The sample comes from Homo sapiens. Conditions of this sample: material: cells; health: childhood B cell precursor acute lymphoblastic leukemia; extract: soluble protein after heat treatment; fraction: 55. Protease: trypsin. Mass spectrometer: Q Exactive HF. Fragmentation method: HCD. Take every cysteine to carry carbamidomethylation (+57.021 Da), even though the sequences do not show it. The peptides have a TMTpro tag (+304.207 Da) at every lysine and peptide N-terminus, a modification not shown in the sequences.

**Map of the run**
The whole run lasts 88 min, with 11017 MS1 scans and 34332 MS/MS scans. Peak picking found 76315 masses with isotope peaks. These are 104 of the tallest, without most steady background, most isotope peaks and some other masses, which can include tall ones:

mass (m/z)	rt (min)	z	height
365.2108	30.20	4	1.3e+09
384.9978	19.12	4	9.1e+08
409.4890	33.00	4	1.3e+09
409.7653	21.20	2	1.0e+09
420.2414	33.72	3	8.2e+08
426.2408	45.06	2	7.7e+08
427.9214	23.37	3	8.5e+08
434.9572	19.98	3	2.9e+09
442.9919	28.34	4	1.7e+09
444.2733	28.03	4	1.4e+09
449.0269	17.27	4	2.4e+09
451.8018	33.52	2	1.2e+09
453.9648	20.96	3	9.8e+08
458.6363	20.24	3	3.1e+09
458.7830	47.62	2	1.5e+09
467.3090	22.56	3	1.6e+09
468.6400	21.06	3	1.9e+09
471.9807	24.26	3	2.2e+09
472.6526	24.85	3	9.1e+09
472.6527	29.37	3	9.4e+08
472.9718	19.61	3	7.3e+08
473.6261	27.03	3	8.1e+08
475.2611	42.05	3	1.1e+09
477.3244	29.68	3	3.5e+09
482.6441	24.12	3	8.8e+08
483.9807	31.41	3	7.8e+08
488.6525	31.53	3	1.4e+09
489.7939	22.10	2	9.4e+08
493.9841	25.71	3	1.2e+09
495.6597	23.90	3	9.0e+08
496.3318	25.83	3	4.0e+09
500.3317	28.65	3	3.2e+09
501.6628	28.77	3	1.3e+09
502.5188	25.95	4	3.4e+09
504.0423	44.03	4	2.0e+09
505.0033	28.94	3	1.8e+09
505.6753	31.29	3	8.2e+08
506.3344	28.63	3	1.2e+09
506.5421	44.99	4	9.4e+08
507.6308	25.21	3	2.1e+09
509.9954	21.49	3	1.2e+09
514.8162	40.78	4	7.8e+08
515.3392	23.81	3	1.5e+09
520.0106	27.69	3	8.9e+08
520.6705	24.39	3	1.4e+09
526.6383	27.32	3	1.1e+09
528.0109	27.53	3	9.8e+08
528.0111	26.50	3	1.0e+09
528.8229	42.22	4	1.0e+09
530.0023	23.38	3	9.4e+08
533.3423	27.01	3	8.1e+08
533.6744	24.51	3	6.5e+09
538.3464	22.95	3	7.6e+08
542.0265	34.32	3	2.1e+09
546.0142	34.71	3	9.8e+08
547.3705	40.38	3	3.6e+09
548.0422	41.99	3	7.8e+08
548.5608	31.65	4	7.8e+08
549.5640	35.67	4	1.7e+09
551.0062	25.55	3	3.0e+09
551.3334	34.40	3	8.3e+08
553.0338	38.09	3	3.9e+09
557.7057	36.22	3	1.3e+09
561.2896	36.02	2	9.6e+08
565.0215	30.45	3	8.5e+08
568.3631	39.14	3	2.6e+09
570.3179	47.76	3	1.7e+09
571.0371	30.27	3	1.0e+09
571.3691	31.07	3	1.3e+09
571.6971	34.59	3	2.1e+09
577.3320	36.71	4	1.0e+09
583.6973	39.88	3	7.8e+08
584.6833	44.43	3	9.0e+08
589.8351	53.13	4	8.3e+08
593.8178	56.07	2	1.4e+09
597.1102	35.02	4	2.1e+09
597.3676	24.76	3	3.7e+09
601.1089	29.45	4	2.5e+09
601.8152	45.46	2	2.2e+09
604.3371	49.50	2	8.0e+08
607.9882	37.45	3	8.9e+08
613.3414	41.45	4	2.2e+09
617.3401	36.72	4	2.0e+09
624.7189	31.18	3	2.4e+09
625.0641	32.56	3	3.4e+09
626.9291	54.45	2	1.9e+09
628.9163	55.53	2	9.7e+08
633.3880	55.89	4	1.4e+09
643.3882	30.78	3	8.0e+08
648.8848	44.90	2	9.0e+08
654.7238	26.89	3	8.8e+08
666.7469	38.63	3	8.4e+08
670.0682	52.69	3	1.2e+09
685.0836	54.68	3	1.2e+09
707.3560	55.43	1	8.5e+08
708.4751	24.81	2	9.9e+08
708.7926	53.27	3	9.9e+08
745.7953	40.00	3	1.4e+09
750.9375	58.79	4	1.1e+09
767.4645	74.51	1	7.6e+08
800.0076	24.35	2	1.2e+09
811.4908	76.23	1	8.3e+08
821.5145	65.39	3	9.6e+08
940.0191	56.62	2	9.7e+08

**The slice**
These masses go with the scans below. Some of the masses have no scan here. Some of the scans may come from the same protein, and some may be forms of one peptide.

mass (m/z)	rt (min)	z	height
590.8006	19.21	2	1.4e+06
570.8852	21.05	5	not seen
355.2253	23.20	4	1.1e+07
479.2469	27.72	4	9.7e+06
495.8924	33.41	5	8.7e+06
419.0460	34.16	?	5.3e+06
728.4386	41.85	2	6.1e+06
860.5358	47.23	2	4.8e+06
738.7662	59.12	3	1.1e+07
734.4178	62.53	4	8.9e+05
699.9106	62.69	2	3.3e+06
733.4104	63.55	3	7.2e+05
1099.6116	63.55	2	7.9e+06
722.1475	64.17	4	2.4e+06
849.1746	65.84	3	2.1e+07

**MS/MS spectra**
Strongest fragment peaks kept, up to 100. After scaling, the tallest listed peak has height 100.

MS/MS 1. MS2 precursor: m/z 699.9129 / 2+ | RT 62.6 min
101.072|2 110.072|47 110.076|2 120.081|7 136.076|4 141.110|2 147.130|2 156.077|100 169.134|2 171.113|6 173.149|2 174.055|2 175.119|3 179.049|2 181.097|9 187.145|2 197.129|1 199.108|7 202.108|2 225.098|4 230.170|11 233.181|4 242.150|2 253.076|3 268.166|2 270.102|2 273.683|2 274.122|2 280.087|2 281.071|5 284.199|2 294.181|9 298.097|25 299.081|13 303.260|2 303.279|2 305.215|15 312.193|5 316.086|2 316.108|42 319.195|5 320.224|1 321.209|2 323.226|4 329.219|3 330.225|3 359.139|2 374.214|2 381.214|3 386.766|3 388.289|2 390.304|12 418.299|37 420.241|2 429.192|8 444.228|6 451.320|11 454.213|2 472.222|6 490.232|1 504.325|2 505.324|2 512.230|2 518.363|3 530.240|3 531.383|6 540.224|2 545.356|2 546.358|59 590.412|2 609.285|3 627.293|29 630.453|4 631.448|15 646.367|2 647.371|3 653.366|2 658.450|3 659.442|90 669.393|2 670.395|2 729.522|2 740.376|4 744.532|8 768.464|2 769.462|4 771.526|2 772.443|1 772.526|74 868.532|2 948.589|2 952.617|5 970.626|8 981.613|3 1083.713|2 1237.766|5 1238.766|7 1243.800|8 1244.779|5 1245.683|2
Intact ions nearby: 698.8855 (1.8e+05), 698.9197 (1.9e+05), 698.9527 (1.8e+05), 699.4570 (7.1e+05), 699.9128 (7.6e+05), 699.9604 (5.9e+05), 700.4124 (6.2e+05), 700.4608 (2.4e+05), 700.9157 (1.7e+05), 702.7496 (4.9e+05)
Assignment: LQIIPTLCH, 99%
Ions assigned:
ion	m/z
Imm-Q	101.072
Imm-H	110.072
y1+	156.077
int. PT-CO	171.113
int. PT-H2O	181.097
int. PT	199.108
int. QI	242.150
int. LC	274.122
int. IPT-H2O	294.181
y2-H2O+	298.097
tag ion	305.215
int. IPT	312.193
y2+	316.108
a1+	390.304
b1+	418.299
y3+	429.192
int. PTLC	472.222
y4-H2O+	512.230
a2+	518.363
y4+	530.240
b2+	546.358
y5-H2O+	609.285
y5+	627.293
a3+	631.448
b3+	659.442
y6+	740.376
a4+	744.532
b4+	772.526
b6-H2O+	952.617
b6+	970.626
b7+	1083.713

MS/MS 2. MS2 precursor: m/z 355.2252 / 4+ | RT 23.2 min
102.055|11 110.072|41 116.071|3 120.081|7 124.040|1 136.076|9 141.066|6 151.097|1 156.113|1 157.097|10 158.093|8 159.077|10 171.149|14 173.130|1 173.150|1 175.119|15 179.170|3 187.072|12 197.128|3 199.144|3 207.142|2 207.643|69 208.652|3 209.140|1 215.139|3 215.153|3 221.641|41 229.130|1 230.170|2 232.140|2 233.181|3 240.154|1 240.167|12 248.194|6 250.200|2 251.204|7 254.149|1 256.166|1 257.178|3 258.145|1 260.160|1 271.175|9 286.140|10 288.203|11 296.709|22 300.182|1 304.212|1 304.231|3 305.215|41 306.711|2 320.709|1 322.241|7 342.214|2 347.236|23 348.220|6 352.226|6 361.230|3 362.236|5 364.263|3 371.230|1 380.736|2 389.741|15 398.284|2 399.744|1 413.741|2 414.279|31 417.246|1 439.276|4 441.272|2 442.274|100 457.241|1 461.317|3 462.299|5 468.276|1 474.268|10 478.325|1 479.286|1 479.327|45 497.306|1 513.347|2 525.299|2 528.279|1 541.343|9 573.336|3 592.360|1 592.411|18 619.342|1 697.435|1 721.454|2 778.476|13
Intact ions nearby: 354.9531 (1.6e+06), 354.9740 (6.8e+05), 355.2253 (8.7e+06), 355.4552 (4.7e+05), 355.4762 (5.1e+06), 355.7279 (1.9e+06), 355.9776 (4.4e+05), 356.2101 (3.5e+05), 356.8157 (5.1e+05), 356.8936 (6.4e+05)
Assignment: HVVQAQK, 65%
Ions assigned:
ion	m/z
Imm-H	110.072
b1++	221.641
b2++	271.175
tag ion	305.215
b3++	320.709
y4++	389.741
a1+	414.279
y5++	439.276
b1+	442.274
a2+	513.347
b2+	541.343
y4+	778.476

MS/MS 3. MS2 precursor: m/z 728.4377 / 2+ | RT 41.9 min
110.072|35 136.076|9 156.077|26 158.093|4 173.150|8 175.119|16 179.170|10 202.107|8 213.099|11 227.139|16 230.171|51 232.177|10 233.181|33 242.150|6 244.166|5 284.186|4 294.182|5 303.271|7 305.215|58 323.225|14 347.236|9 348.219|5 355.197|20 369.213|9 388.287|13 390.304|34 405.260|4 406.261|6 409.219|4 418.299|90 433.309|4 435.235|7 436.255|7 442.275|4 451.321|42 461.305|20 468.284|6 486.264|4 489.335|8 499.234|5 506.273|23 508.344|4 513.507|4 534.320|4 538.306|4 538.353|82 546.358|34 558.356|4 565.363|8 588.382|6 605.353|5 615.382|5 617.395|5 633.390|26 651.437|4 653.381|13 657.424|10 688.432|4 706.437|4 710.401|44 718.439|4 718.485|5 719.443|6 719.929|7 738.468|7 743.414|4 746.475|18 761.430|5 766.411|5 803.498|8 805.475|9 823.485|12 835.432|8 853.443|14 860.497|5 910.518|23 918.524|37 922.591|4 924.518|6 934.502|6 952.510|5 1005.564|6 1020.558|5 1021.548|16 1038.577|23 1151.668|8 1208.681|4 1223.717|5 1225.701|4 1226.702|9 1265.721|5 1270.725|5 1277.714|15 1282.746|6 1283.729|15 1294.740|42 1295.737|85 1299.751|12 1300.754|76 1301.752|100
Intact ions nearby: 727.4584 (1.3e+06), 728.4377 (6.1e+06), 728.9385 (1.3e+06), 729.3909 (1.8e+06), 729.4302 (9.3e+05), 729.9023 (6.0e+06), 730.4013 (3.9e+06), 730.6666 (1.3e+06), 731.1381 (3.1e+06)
Assignment: IQSLGDSK, 99%
Ions assigned:
ion	m/z
tag ion	305.215
a1+	390.304
b1+	418.299
y1-H2O+	433.309
y1+	451.321
y2+	538.353
b2+	546.358
b3-H2O+	615.382
b3+	633.390
y3+	653.381
y4+	710.401
a4+	718.485
prec-NH3++	719.929
b4+	746.475
b5+	803.498
y5-H2O+	805.475
y5+	823.485
y6+	910.518
b6+	918.524
b7+	1005.564
y7-H2O+	1020.558
y7-NH3+	1021.548
y7+	1038.577

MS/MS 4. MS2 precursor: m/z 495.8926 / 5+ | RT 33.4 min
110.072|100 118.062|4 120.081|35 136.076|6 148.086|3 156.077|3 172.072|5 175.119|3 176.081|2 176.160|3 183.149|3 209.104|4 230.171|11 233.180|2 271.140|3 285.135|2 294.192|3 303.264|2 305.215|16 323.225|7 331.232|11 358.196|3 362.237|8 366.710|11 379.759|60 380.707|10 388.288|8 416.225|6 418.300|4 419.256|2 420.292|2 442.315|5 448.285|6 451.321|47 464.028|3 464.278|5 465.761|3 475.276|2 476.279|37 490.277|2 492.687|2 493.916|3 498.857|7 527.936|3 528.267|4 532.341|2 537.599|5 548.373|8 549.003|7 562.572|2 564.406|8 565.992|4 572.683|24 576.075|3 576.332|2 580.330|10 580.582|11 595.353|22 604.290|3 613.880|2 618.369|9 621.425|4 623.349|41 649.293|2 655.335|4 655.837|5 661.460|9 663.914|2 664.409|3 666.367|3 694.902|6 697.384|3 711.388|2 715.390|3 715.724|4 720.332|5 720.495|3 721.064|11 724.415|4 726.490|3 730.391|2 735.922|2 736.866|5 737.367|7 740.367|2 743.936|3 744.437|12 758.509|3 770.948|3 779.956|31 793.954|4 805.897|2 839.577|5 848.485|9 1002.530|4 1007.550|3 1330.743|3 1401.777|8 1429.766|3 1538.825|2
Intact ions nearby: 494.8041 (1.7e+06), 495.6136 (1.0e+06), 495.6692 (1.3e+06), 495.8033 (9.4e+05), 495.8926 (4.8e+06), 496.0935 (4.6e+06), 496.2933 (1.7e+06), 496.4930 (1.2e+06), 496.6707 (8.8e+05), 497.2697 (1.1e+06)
Assignment: GNFHAVYRDDLKK, 95%
Ions assigned:
ion	m/z
Imm-H	110.072
Imm-F	120.081
Imm-Y	136.076
int. HA	209.104
int. FH	285.135
tag ion	305.215
b1+	362.237
b4++	380.707
b5++	416.225
y2++	442.315
a2+	448.285
y1+	451.321
b6++	465.761
b2+	476.279
int. AVYR	490.277
b10+++	493.916
y3++	498.857
y8+++	549.003
y9+++	572.683
a3+	595.353
y5++	613.880
y10+++	618.369
b3+	623.349
b10++	740.367

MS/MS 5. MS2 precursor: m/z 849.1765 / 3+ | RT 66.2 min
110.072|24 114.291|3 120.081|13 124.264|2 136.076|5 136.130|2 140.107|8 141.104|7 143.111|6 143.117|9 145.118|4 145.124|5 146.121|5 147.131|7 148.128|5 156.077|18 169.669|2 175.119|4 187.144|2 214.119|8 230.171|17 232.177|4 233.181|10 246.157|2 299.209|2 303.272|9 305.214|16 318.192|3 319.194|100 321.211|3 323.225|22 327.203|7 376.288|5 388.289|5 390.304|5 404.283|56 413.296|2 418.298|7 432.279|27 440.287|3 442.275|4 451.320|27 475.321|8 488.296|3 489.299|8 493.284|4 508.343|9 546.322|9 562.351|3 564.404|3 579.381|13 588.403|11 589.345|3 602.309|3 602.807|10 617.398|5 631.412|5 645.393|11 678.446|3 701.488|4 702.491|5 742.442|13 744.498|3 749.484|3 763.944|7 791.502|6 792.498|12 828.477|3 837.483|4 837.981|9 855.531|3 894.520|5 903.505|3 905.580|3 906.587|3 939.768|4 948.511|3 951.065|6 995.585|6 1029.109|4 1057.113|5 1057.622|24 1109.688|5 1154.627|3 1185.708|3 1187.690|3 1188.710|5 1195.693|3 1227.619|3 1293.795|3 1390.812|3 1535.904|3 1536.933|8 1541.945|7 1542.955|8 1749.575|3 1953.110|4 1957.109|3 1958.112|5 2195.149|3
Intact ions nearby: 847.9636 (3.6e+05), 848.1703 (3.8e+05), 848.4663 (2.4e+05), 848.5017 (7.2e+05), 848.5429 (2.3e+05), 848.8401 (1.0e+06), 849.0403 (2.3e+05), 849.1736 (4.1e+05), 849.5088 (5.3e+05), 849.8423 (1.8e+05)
Assignment: unassigned

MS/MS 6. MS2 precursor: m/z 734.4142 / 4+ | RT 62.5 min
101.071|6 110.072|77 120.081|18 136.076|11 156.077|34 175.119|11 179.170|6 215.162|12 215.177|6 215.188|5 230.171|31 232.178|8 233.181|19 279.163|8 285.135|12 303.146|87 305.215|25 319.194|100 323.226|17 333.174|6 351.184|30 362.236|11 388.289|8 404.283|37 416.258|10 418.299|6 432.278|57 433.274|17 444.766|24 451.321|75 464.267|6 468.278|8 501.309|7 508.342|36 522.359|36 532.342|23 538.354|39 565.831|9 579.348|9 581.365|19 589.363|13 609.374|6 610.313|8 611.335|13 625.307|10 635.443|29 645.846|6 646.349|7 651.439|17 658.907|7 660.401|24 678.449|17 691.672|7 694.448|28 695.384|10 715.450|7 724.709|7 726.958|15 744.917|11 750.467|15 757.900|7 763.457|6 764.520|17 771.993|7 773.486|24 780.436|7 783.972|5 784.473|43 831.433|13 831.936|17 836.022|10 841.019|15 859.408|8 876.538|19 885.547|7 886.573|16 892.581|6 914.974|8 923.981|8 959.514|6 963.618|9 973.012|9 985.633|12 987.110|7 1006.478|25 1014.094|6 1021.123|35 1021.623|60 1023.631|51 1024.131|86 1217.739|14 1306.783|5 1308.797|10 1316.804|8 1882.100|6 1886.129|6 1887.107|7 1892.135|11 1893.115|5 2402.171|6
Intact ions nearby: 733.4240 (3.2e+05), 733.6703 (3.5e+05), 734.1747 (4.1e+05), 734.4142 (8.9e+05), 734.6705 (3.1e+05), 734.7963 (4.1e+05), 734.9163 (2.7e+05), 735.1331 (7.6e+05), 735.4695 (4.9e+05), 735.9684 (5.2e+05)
Assignment: YLLHGLECVVAM[Oxidation]HQAQLISK, 99%
Ions assigned:
ion	m/z
Imm-Q	101.071
Imm-H	110.072
Imm-Y	136.076
tag ion	305.215
b4++	416.258
b5++	444.766
y1+	451.321
b1+	468.278
b6++	501.309
y2+	538.354
b7++	565.831
b2+	581.365
b8++	645.846
b8++ M+1	646.349
y3+	651.439
b3+	694.448
b9++	695.384
b10++	744.917
y4+	764.520
b11++	780.436
y5+	892.581
y6+	963.618

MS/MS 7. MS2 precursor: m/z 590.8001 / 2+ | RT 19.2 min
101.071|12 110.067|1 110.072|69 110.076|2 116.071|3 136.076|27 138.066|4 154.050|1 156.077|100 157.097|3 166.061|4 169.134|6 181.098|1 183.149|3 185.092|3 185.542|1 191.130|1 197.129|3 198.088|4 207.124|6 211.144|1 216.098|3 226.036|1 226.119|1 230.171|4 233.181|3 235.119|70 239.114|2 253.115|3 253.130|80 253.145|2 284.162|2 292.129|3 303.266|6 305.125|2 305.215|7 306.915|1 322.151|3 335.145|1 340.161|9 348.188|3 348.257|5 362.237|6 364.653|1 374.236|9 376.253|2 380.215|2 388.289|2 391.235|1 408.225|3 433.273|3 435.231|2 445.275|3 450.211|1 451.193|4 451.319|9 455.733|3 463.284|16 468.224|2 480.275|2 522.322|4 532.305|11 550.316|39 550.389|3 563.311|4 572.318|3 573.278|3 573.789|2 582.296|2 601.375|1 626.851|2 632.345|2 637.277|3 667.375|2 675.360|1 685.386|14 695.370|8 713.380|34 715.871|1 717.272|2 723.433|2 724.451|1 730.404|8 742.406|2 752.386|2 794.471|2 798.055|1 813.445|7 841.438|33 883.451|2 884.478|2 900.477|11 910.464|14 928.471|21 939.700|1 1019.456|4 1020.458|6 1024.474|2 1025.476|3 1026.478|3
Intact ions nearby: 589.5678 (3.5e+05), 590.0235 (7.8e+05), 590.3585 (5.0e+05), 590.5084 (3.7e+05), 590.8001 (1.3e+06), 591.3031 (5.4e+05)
Assignment: GTSYQSPH, 99%
Ions assigned:
ion	m/z
Imm-Q	101.071
Imm-H	110.072
Imm-Y	136.076
y1-H2O+	138.066
y1+	156.077
int. SP-CO	157.097
int. SP	185.092
int. QS-H2O	198.088
int. QS	216.098
y2-H2O+	235.119
y2+	253.130
int. YQ	292.129
tag ion	305.215
y3-H2O+	322.151
y3+	340.161
b1+	362.237
b2-H2O+	445.275
y4-H2O+	450.211
y4-NH3+	451.193
b2+	463.284
y4+	468.224
a3+	522.322
b3-H2O+	532.305
b3+	550.316
a4+	685.386
b4-H2O+	695.370
b4+	713.380
a5+	813.445
b5+	841.438
a6+	900.477
b6-H2O+	910.464
b6+	928.471

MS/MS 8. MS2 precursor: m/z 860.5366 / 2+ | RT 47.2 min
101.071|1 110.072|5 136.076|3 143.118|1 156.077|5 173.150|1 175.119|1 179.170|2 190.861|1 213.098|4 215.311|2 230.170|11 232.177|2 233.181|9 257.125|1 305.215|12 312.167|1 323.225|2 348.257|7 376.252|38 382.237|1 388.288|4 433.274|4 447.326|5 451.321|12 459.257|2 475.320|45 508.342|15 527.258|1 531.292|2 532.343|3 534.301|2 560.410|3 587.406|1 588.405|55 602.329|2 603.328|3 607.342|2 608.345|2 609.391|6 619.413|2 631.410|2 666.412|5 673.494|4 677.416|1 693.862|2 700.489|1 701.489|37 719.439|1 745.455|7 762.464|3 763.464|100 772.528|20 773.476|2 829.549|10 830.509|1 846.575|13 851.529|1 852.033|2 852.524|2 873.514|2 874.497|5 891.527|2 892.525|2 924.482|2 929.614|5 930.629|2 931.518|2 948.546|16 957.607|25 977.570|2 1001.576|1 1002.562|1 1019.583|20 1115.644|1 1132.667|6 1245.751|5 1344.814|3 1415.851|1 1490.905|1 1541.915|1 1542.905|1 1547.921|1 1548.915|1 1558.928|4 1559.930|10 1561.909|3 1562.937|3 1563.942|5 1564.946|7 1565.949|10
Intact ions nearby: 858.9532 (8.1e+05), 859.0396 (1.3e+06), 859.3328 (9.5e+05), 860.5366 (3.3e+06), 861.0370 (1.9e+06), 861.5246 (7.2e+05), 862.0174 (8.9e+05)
Assignment: AVLIAGQPGTGK, 99%
Ions assigned:
ion	m/z
Imm-Q	101.071
int. AGQ	257.125
tag ion	305.215
a1+	348.257
b1+	376.252
a2+	447.326
y1+	451.321
b2+	475.320
y2+	508.342
a3+	560.410
b3+	588.405
y3+	609.391
y4+	666.412
a4+	673.494
b4+	701.489
y5-H2O+	745.455
y5+	763.464
b5+	772.528
b6+	829.549
prec-H2O++	851.529
prec-H2O++ M+1	852.033
y6-H2O+	873.514
y6-NH3+	874.497
y6+	891.527
a7+	929.614
y7-NH3+	931.518
y7+	948.546
b7+	957.607
y8-H2O+	1001.576
y8-NH3+	1002.562
y8+	1019.583
y9-NH3+	1115.644
y9+	1132.667
y10+	1245.751
y11+	1344.814
Likely interfering peptide: QVVNFGPGPAK (2+), giving b2+ 532.343, y3+ 619.413, b3+ 631.410, y6+ 830.509, b5+ 892.525, y7+ 977.570

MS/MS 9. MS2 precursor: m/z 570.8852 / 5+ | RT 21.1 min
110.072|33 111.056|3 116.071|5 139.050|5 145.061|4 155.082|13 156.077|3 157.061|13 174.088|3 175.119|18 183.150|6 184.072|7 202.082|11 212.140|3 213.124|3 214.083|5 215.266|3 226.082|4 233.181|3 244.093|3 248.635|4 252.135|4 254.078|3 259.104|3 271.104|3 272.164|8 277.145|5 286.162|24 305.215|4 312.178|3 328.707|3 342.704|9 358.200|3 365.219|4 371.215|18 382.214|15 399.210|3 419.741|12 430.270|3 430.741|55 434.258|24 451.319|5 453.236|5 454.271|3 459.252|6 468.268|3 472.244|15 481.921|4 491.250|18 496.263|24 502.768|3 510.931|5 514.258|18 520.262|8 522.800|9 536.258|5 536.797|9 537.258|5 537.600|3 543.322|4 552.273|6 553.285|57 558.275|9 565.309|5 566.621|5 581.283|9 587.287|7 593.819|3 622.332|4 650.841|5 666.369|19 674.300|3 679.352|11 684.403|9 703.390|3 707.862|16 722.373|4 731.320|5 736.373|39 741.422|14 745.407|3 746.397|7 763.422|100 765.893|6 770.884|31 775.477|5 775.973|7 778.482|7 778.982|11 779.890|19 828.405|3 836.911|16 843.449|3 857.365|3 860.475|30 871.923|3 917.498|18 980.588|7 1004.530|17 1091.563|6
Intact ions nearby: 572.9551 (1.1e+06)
Assignment: EHLGPPHGGGGGGGSNSSSGPPLGPSHR, 99%
Ions assigned:
ion	m/z
Imm-H	110.072
int. GS	145.061
int. GP	155.082
int. SN-CO	174.088
y1+	175.119
int. SN-H2O	184.072
int. SN	202.082
y4++	248.635
int. GPP	252.135
int. GSN	259.104
y5++	277.145
b2++	286.162
tag ion	305.215
y2+	312.178
b3++	342.704
b7+++	358.200
int. LGPP	365.219
b4++	371.215
y7++	382.214
y3+	399.210
b5++	419.741
y8++	430.741
b1+	434.258
b12+++	453.236
y9++	459.252
b6++	468.268
b13+++	472.244
b14+++	491.250
y4+	496.263
y10++	502.768
b15+++	520.262
y5-NH3+	536.258
b7++	536.797
a2+	543.322
y5+	553.285
b16+++	558.275
b8++	565.309
y12-NH3++	581.283
b17+++	587.287
b9++	593.819
b10++	622.332
b11++	650.841
y6+	666.369
b12++	679.352
b3+	684.403
b13++	707.862
b14++	736.373
b4+	741.422
y7-H2O+	745.407
y7-NH3+	746.397
y7+	763.422
b15-H2O++	770.884
b15++	779.890
b16-NH3++	828.405
b16++	836.911
y8-NH3+	843.449
y8+	860.475
y9+	917.498
y10+	1004.530
y11+	1091.563

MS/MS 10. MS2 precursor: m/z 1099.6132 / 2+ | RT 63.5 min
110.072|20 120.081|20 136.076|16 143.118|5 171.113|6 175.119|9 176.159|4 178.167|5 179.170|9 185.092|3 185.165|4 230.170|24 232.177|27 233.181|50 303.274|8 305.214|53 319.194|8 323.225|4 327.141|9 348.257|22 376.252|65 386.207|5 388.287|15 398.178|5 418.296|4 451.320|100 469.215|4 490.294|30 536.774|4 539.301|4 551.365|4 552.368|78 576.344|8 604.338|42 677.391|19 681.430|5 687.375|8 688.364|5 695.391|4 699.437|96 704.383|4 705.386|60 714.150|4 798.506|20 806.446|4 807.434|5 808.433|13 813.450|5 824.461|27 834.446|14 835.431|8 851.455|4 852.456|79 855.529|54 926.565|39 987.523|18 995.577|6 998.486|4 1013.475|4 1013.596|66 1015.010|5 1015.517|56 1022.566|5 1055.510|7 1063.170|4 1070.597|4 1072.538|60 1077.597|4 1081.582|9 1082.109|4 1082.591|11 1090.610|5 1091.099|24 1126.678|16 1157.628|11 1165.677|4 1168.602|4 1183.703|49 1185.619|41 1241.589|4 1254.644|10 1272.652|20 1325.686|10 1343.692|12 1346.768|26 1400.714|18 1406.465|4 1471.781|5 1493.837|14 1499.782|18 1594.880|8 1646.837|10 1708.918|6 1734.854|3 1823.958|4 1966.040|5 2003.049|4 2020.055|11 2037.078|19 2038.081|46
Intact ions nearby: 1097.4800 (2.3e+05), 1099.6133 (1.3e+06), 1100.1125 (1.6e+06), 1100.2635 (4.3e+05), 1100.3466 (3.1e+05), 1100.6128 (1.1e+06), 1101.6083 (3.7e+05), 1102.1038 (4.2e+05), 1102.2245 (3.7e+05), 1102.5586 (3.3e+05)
Assignment: ANNTFYGLSAGVFTK, 99%
Ions assigned:
ion	m/z
Imm-F	120.081
Imm-Y	136.076
int. GL-CO	143.118
int. GL	171.113
tag ion	305.214
a1+	348.257
b1+	376.252
y1+	451.320
b2+	490.294
y2+	552.368
a3+	576.344
b3+	604.338
a4+	677.391
y3-H2O+	681.430
b4-H2O+	687.375
b4-NH3+	688.364
y3+	699.437
b4+	705.386
y4+	798.506
a5+	824.461
b5-H2O+	834.446
b5-NH3+	835.431
b5+	852.456
y5+	855.529
y6+	926.565
a6+	987.523
y7-H2O+	995.577
b6-NH3+	998.486
y7+	1013.596
b6+	1015.517
b7-NH3+	1055.510
b7+	1072.538
prec-H2O++	1090.610
prec-NH3++	1091.099
y8+	1126.678
a8+	1157.628
b8-NH3+	1168.602
y9+	1183.703
b8+	1185.619
b9-H2O+	1254.644
b9+	1272.652
b10-H2O+	1325.686
b10+	1343.692
y10+	1346.768
b11+	1400.714
a12+	1471.781
y11+	1493.837
b12+	1499.782
y12+	1594.880
b13+	1646.837
y13+	1708.918

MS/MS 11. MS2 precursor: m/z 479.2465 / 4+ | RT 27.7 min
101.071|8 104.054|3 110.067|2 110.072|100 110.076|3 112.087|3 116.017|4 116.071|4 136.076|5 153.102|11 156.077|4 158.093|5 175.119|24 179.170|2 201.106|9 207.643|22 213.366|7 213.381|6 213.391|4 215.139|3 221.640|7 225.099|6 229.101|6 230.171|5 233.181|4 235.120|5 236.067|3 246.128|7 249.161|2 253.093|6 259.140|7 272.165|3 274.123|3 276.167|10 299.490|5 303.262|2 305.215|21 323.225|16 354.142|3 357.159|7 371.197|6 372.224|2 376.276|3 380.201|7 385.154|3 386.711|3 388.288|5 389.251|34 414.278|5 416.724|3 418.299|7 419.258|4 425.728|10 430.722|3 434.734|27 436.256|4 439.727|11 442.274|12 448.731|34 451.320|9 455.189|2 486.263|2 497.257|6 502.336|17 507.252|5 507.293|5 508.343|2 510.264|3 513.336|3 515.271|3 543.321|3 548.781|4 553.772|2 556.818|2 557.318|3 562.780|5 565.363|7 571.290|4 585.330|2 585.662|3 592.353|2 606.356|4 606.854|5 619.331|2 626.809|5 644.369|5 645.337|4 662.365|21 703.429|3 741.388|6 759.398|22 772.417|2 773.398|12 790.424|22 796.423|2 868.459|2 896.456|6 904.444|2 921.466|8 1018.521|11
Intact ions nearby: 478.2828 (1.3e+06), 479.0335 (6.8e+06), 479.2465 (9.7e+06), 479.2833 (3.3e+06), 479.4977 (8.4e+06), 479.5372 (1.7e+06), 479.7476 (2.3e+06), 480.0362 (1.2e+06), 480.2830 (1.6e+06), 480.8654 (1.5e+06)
Assignment: HTTDHPMQCILTR, 99%
Ions assigned:
ion	m/z
Imm-Q	101.071
Imm-M	104.054
Imm-H	110.072
Imm-R-NH3	112.087
y1-NH3+	158.093
y1+	175.119
int. PM-CO	201.106
int. LT	215.139
b1++	221.640
int. DH-CO	225.099
int. PM	229.101
int. HP	235.120
int. CI-CO	246.128
int. DH	253.093
y2-NH3+	259.140
b2++	272.165
int. CI	274.123
y2+	276.167
b5+++	299.490
tag ion	305.215
int. TDH	354.142
int. PMQ	357.159
b4-H2O++	371.197
y3-NH3+	372.224
b4++	380.201
y6-H2O++	386.711
y3+	389.251
a1+	414.278
b5-H2O++	439.727
b1+	442.274
b5++	448.731
int. TTDH	455.189
b6++	497.257
y4+	502.336
b2+	543.321
b7-H2O++	553.772
b7++	562.780
b8++	626.809
b3+	644.369
y5-NH3+	645.337
y5+	662.365
b4-H2O+	741.388
b4+	759.398
y6-H2O+	772.417
y6-NH3+	773.398
y6+	790.424
a5+	868.459
b5+	896.456
y7-NH3+	904.444
y7+	921.466
y8+	1018.521

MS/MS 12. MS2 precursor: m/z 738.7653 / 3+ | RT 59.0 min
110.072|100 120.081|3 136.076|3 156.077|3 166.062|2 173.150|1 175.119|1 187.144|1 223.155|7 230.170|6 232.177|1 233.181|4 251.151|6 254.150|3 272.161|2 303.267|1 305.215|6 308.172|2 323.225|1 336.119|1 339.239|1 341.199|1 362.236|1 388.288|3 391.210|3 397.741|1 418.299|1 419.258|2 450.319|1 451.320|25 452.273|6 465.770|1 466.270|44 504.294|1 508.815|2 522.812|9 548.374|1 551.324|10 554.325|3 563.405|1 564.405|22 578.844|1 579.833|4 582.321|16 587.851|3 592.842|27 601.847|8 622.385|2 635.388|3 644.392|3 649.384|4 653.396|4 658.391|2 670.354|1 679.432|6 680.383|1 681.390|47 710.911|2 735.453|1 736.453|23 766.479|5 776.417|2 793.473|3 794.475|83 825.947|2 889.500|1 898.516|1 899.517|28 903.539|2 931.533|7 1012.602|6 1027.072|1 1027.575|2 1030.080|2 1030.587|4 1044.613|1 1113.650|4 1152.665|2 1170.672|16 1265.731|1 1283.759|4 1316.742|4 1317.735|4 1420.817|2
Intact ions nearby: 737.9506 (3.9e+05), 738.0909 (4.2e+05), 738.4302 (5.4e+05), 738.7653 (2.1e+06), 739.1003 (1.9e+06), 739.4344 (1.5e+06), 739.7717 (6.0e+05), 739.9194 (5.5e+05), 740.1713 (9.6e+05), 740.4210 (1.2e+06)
Assignment: GGYVLHIGTIYGDLK, 99%
Ions assigned:
ion	m/z
Imm-H	110.072
Imm-Y	136.076
int. LH-CO	223.155
int. LH	251.151
int. IGT-H2O	254.150
int. IGT	272.161
tag ion	305.215
int. HIG	308.172
int. YGD	336.119
b1+	362.236
b2+	419.258
y1+	451.320
b6++	466.270
b7++	522.812
b8++	551.324
a3+	554.325
y2+	564.405
b3+	582.321
b9-H2O++	592.842
b9++	601.847
b10-H2O++	649.384
a4+	653.396
b10++	658.391
y3+	679.432
b4+	681.390
y10++	710.911
y4+	736.453
a5+	766.479
b5+	794.475
b13++	825.947
y13++	898.516
y5+	899.517
a6+	903.539
b6+	931.533
y6+	1012.602
b7+	1044.613
y7+	1113.650
y8-H2O+	1152.665
y8+	1170.672
y9+	1283.759
y10+	1420.817

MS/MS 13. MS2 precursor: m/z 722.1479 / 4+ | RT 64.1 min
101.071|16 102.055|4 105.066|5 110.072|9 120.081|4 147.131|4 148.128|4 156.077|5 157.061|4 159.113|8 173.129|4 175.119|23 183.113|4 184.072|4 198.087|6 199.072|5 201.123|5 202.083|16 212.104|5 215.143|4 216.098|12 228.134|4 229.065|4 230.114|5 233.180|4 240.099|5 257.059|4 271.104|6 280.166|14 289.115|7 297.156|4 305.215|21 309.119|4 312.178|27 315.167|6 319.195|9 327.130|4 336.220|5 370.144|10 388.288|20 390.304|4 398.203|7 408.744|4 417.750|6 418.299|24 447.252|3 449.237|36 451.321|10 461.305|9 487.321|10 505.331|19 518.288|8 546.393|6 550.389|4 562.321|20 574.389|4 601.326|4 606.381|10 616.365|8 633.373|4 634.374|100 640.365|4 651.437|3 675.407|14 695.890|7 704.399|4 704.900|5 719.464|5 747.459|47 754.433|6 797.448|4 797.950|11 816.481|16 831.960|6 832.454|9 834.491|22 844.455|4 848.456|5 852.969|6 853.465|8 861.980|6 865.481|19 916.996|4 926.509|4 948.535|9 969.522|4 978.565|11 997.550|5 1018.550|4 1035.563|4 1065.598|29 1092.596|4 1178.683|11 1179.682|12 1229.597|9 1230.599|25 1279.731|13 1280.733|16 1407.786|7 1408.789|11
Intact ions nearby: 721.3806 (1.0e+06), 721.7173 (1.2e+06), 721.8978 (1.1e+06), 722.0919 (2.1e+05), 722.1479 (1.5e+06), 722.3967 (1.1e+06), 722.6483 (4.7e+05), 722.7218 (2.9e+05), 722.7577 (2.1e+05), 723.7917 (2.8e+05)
Assignment: unidentified

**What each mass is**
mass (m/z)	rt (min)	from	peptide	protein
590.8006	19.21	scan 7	GTSYQSPH	RUVBL2
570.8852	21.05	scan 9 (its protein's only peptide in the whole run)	EHLGPPHGGGGGGGSNSSSGPPLGPSHR	RPRD2 (rests on one peptide)
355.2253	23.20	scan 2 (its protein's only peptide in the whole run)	HVVQAQK (uncertain)	NPHP4, if the peptide is right (rests on one peptide)
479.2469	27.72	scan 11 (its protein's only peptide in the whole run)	HTTDHPMQCILTR	KCMF1 (rests on one peptide)
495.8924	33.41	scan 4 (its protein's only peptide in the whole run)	GNFHAVYRDDLKK	S100A8 (rests on one peptide)
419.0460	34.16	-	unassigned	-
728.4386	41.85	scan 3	IQSLGDSK	AARS1
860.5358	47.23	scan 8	AVLIAGQPGTGK	RUVBL2
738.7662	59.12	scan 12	GGYVLHIGTIYGDLK	AARS1
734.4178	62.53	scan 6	YLLHGLECVVAM[Oxidation]HQAQLISK	EIF5
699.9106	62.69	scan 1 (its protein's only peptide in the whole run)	LQIIPTLCH	GSDME (rests on one peptide)
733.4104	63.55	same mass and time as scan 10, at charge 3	ANNTFYGLSAGVFTK	ALDH1A1
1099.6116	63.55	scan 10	ANNTFYGLSAGVFTK	ALDH1A1
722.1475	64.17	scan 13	unassigned	-
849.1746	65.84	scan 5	unassigned	-

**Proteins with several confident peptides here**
- Scans 3 and 12: 2 peptides of Alanine--tRNA ligase, cytoplasmic (AARS1, P49588). These scans cover residues 397-404 and 570-584 of its 968 residues.
- Scans 7 and 8: 2 peptides of RuvB-like 2 (RUVBL2, Q9Y230). These scans cover residues 72-83 and 337-344 of its 463 residues.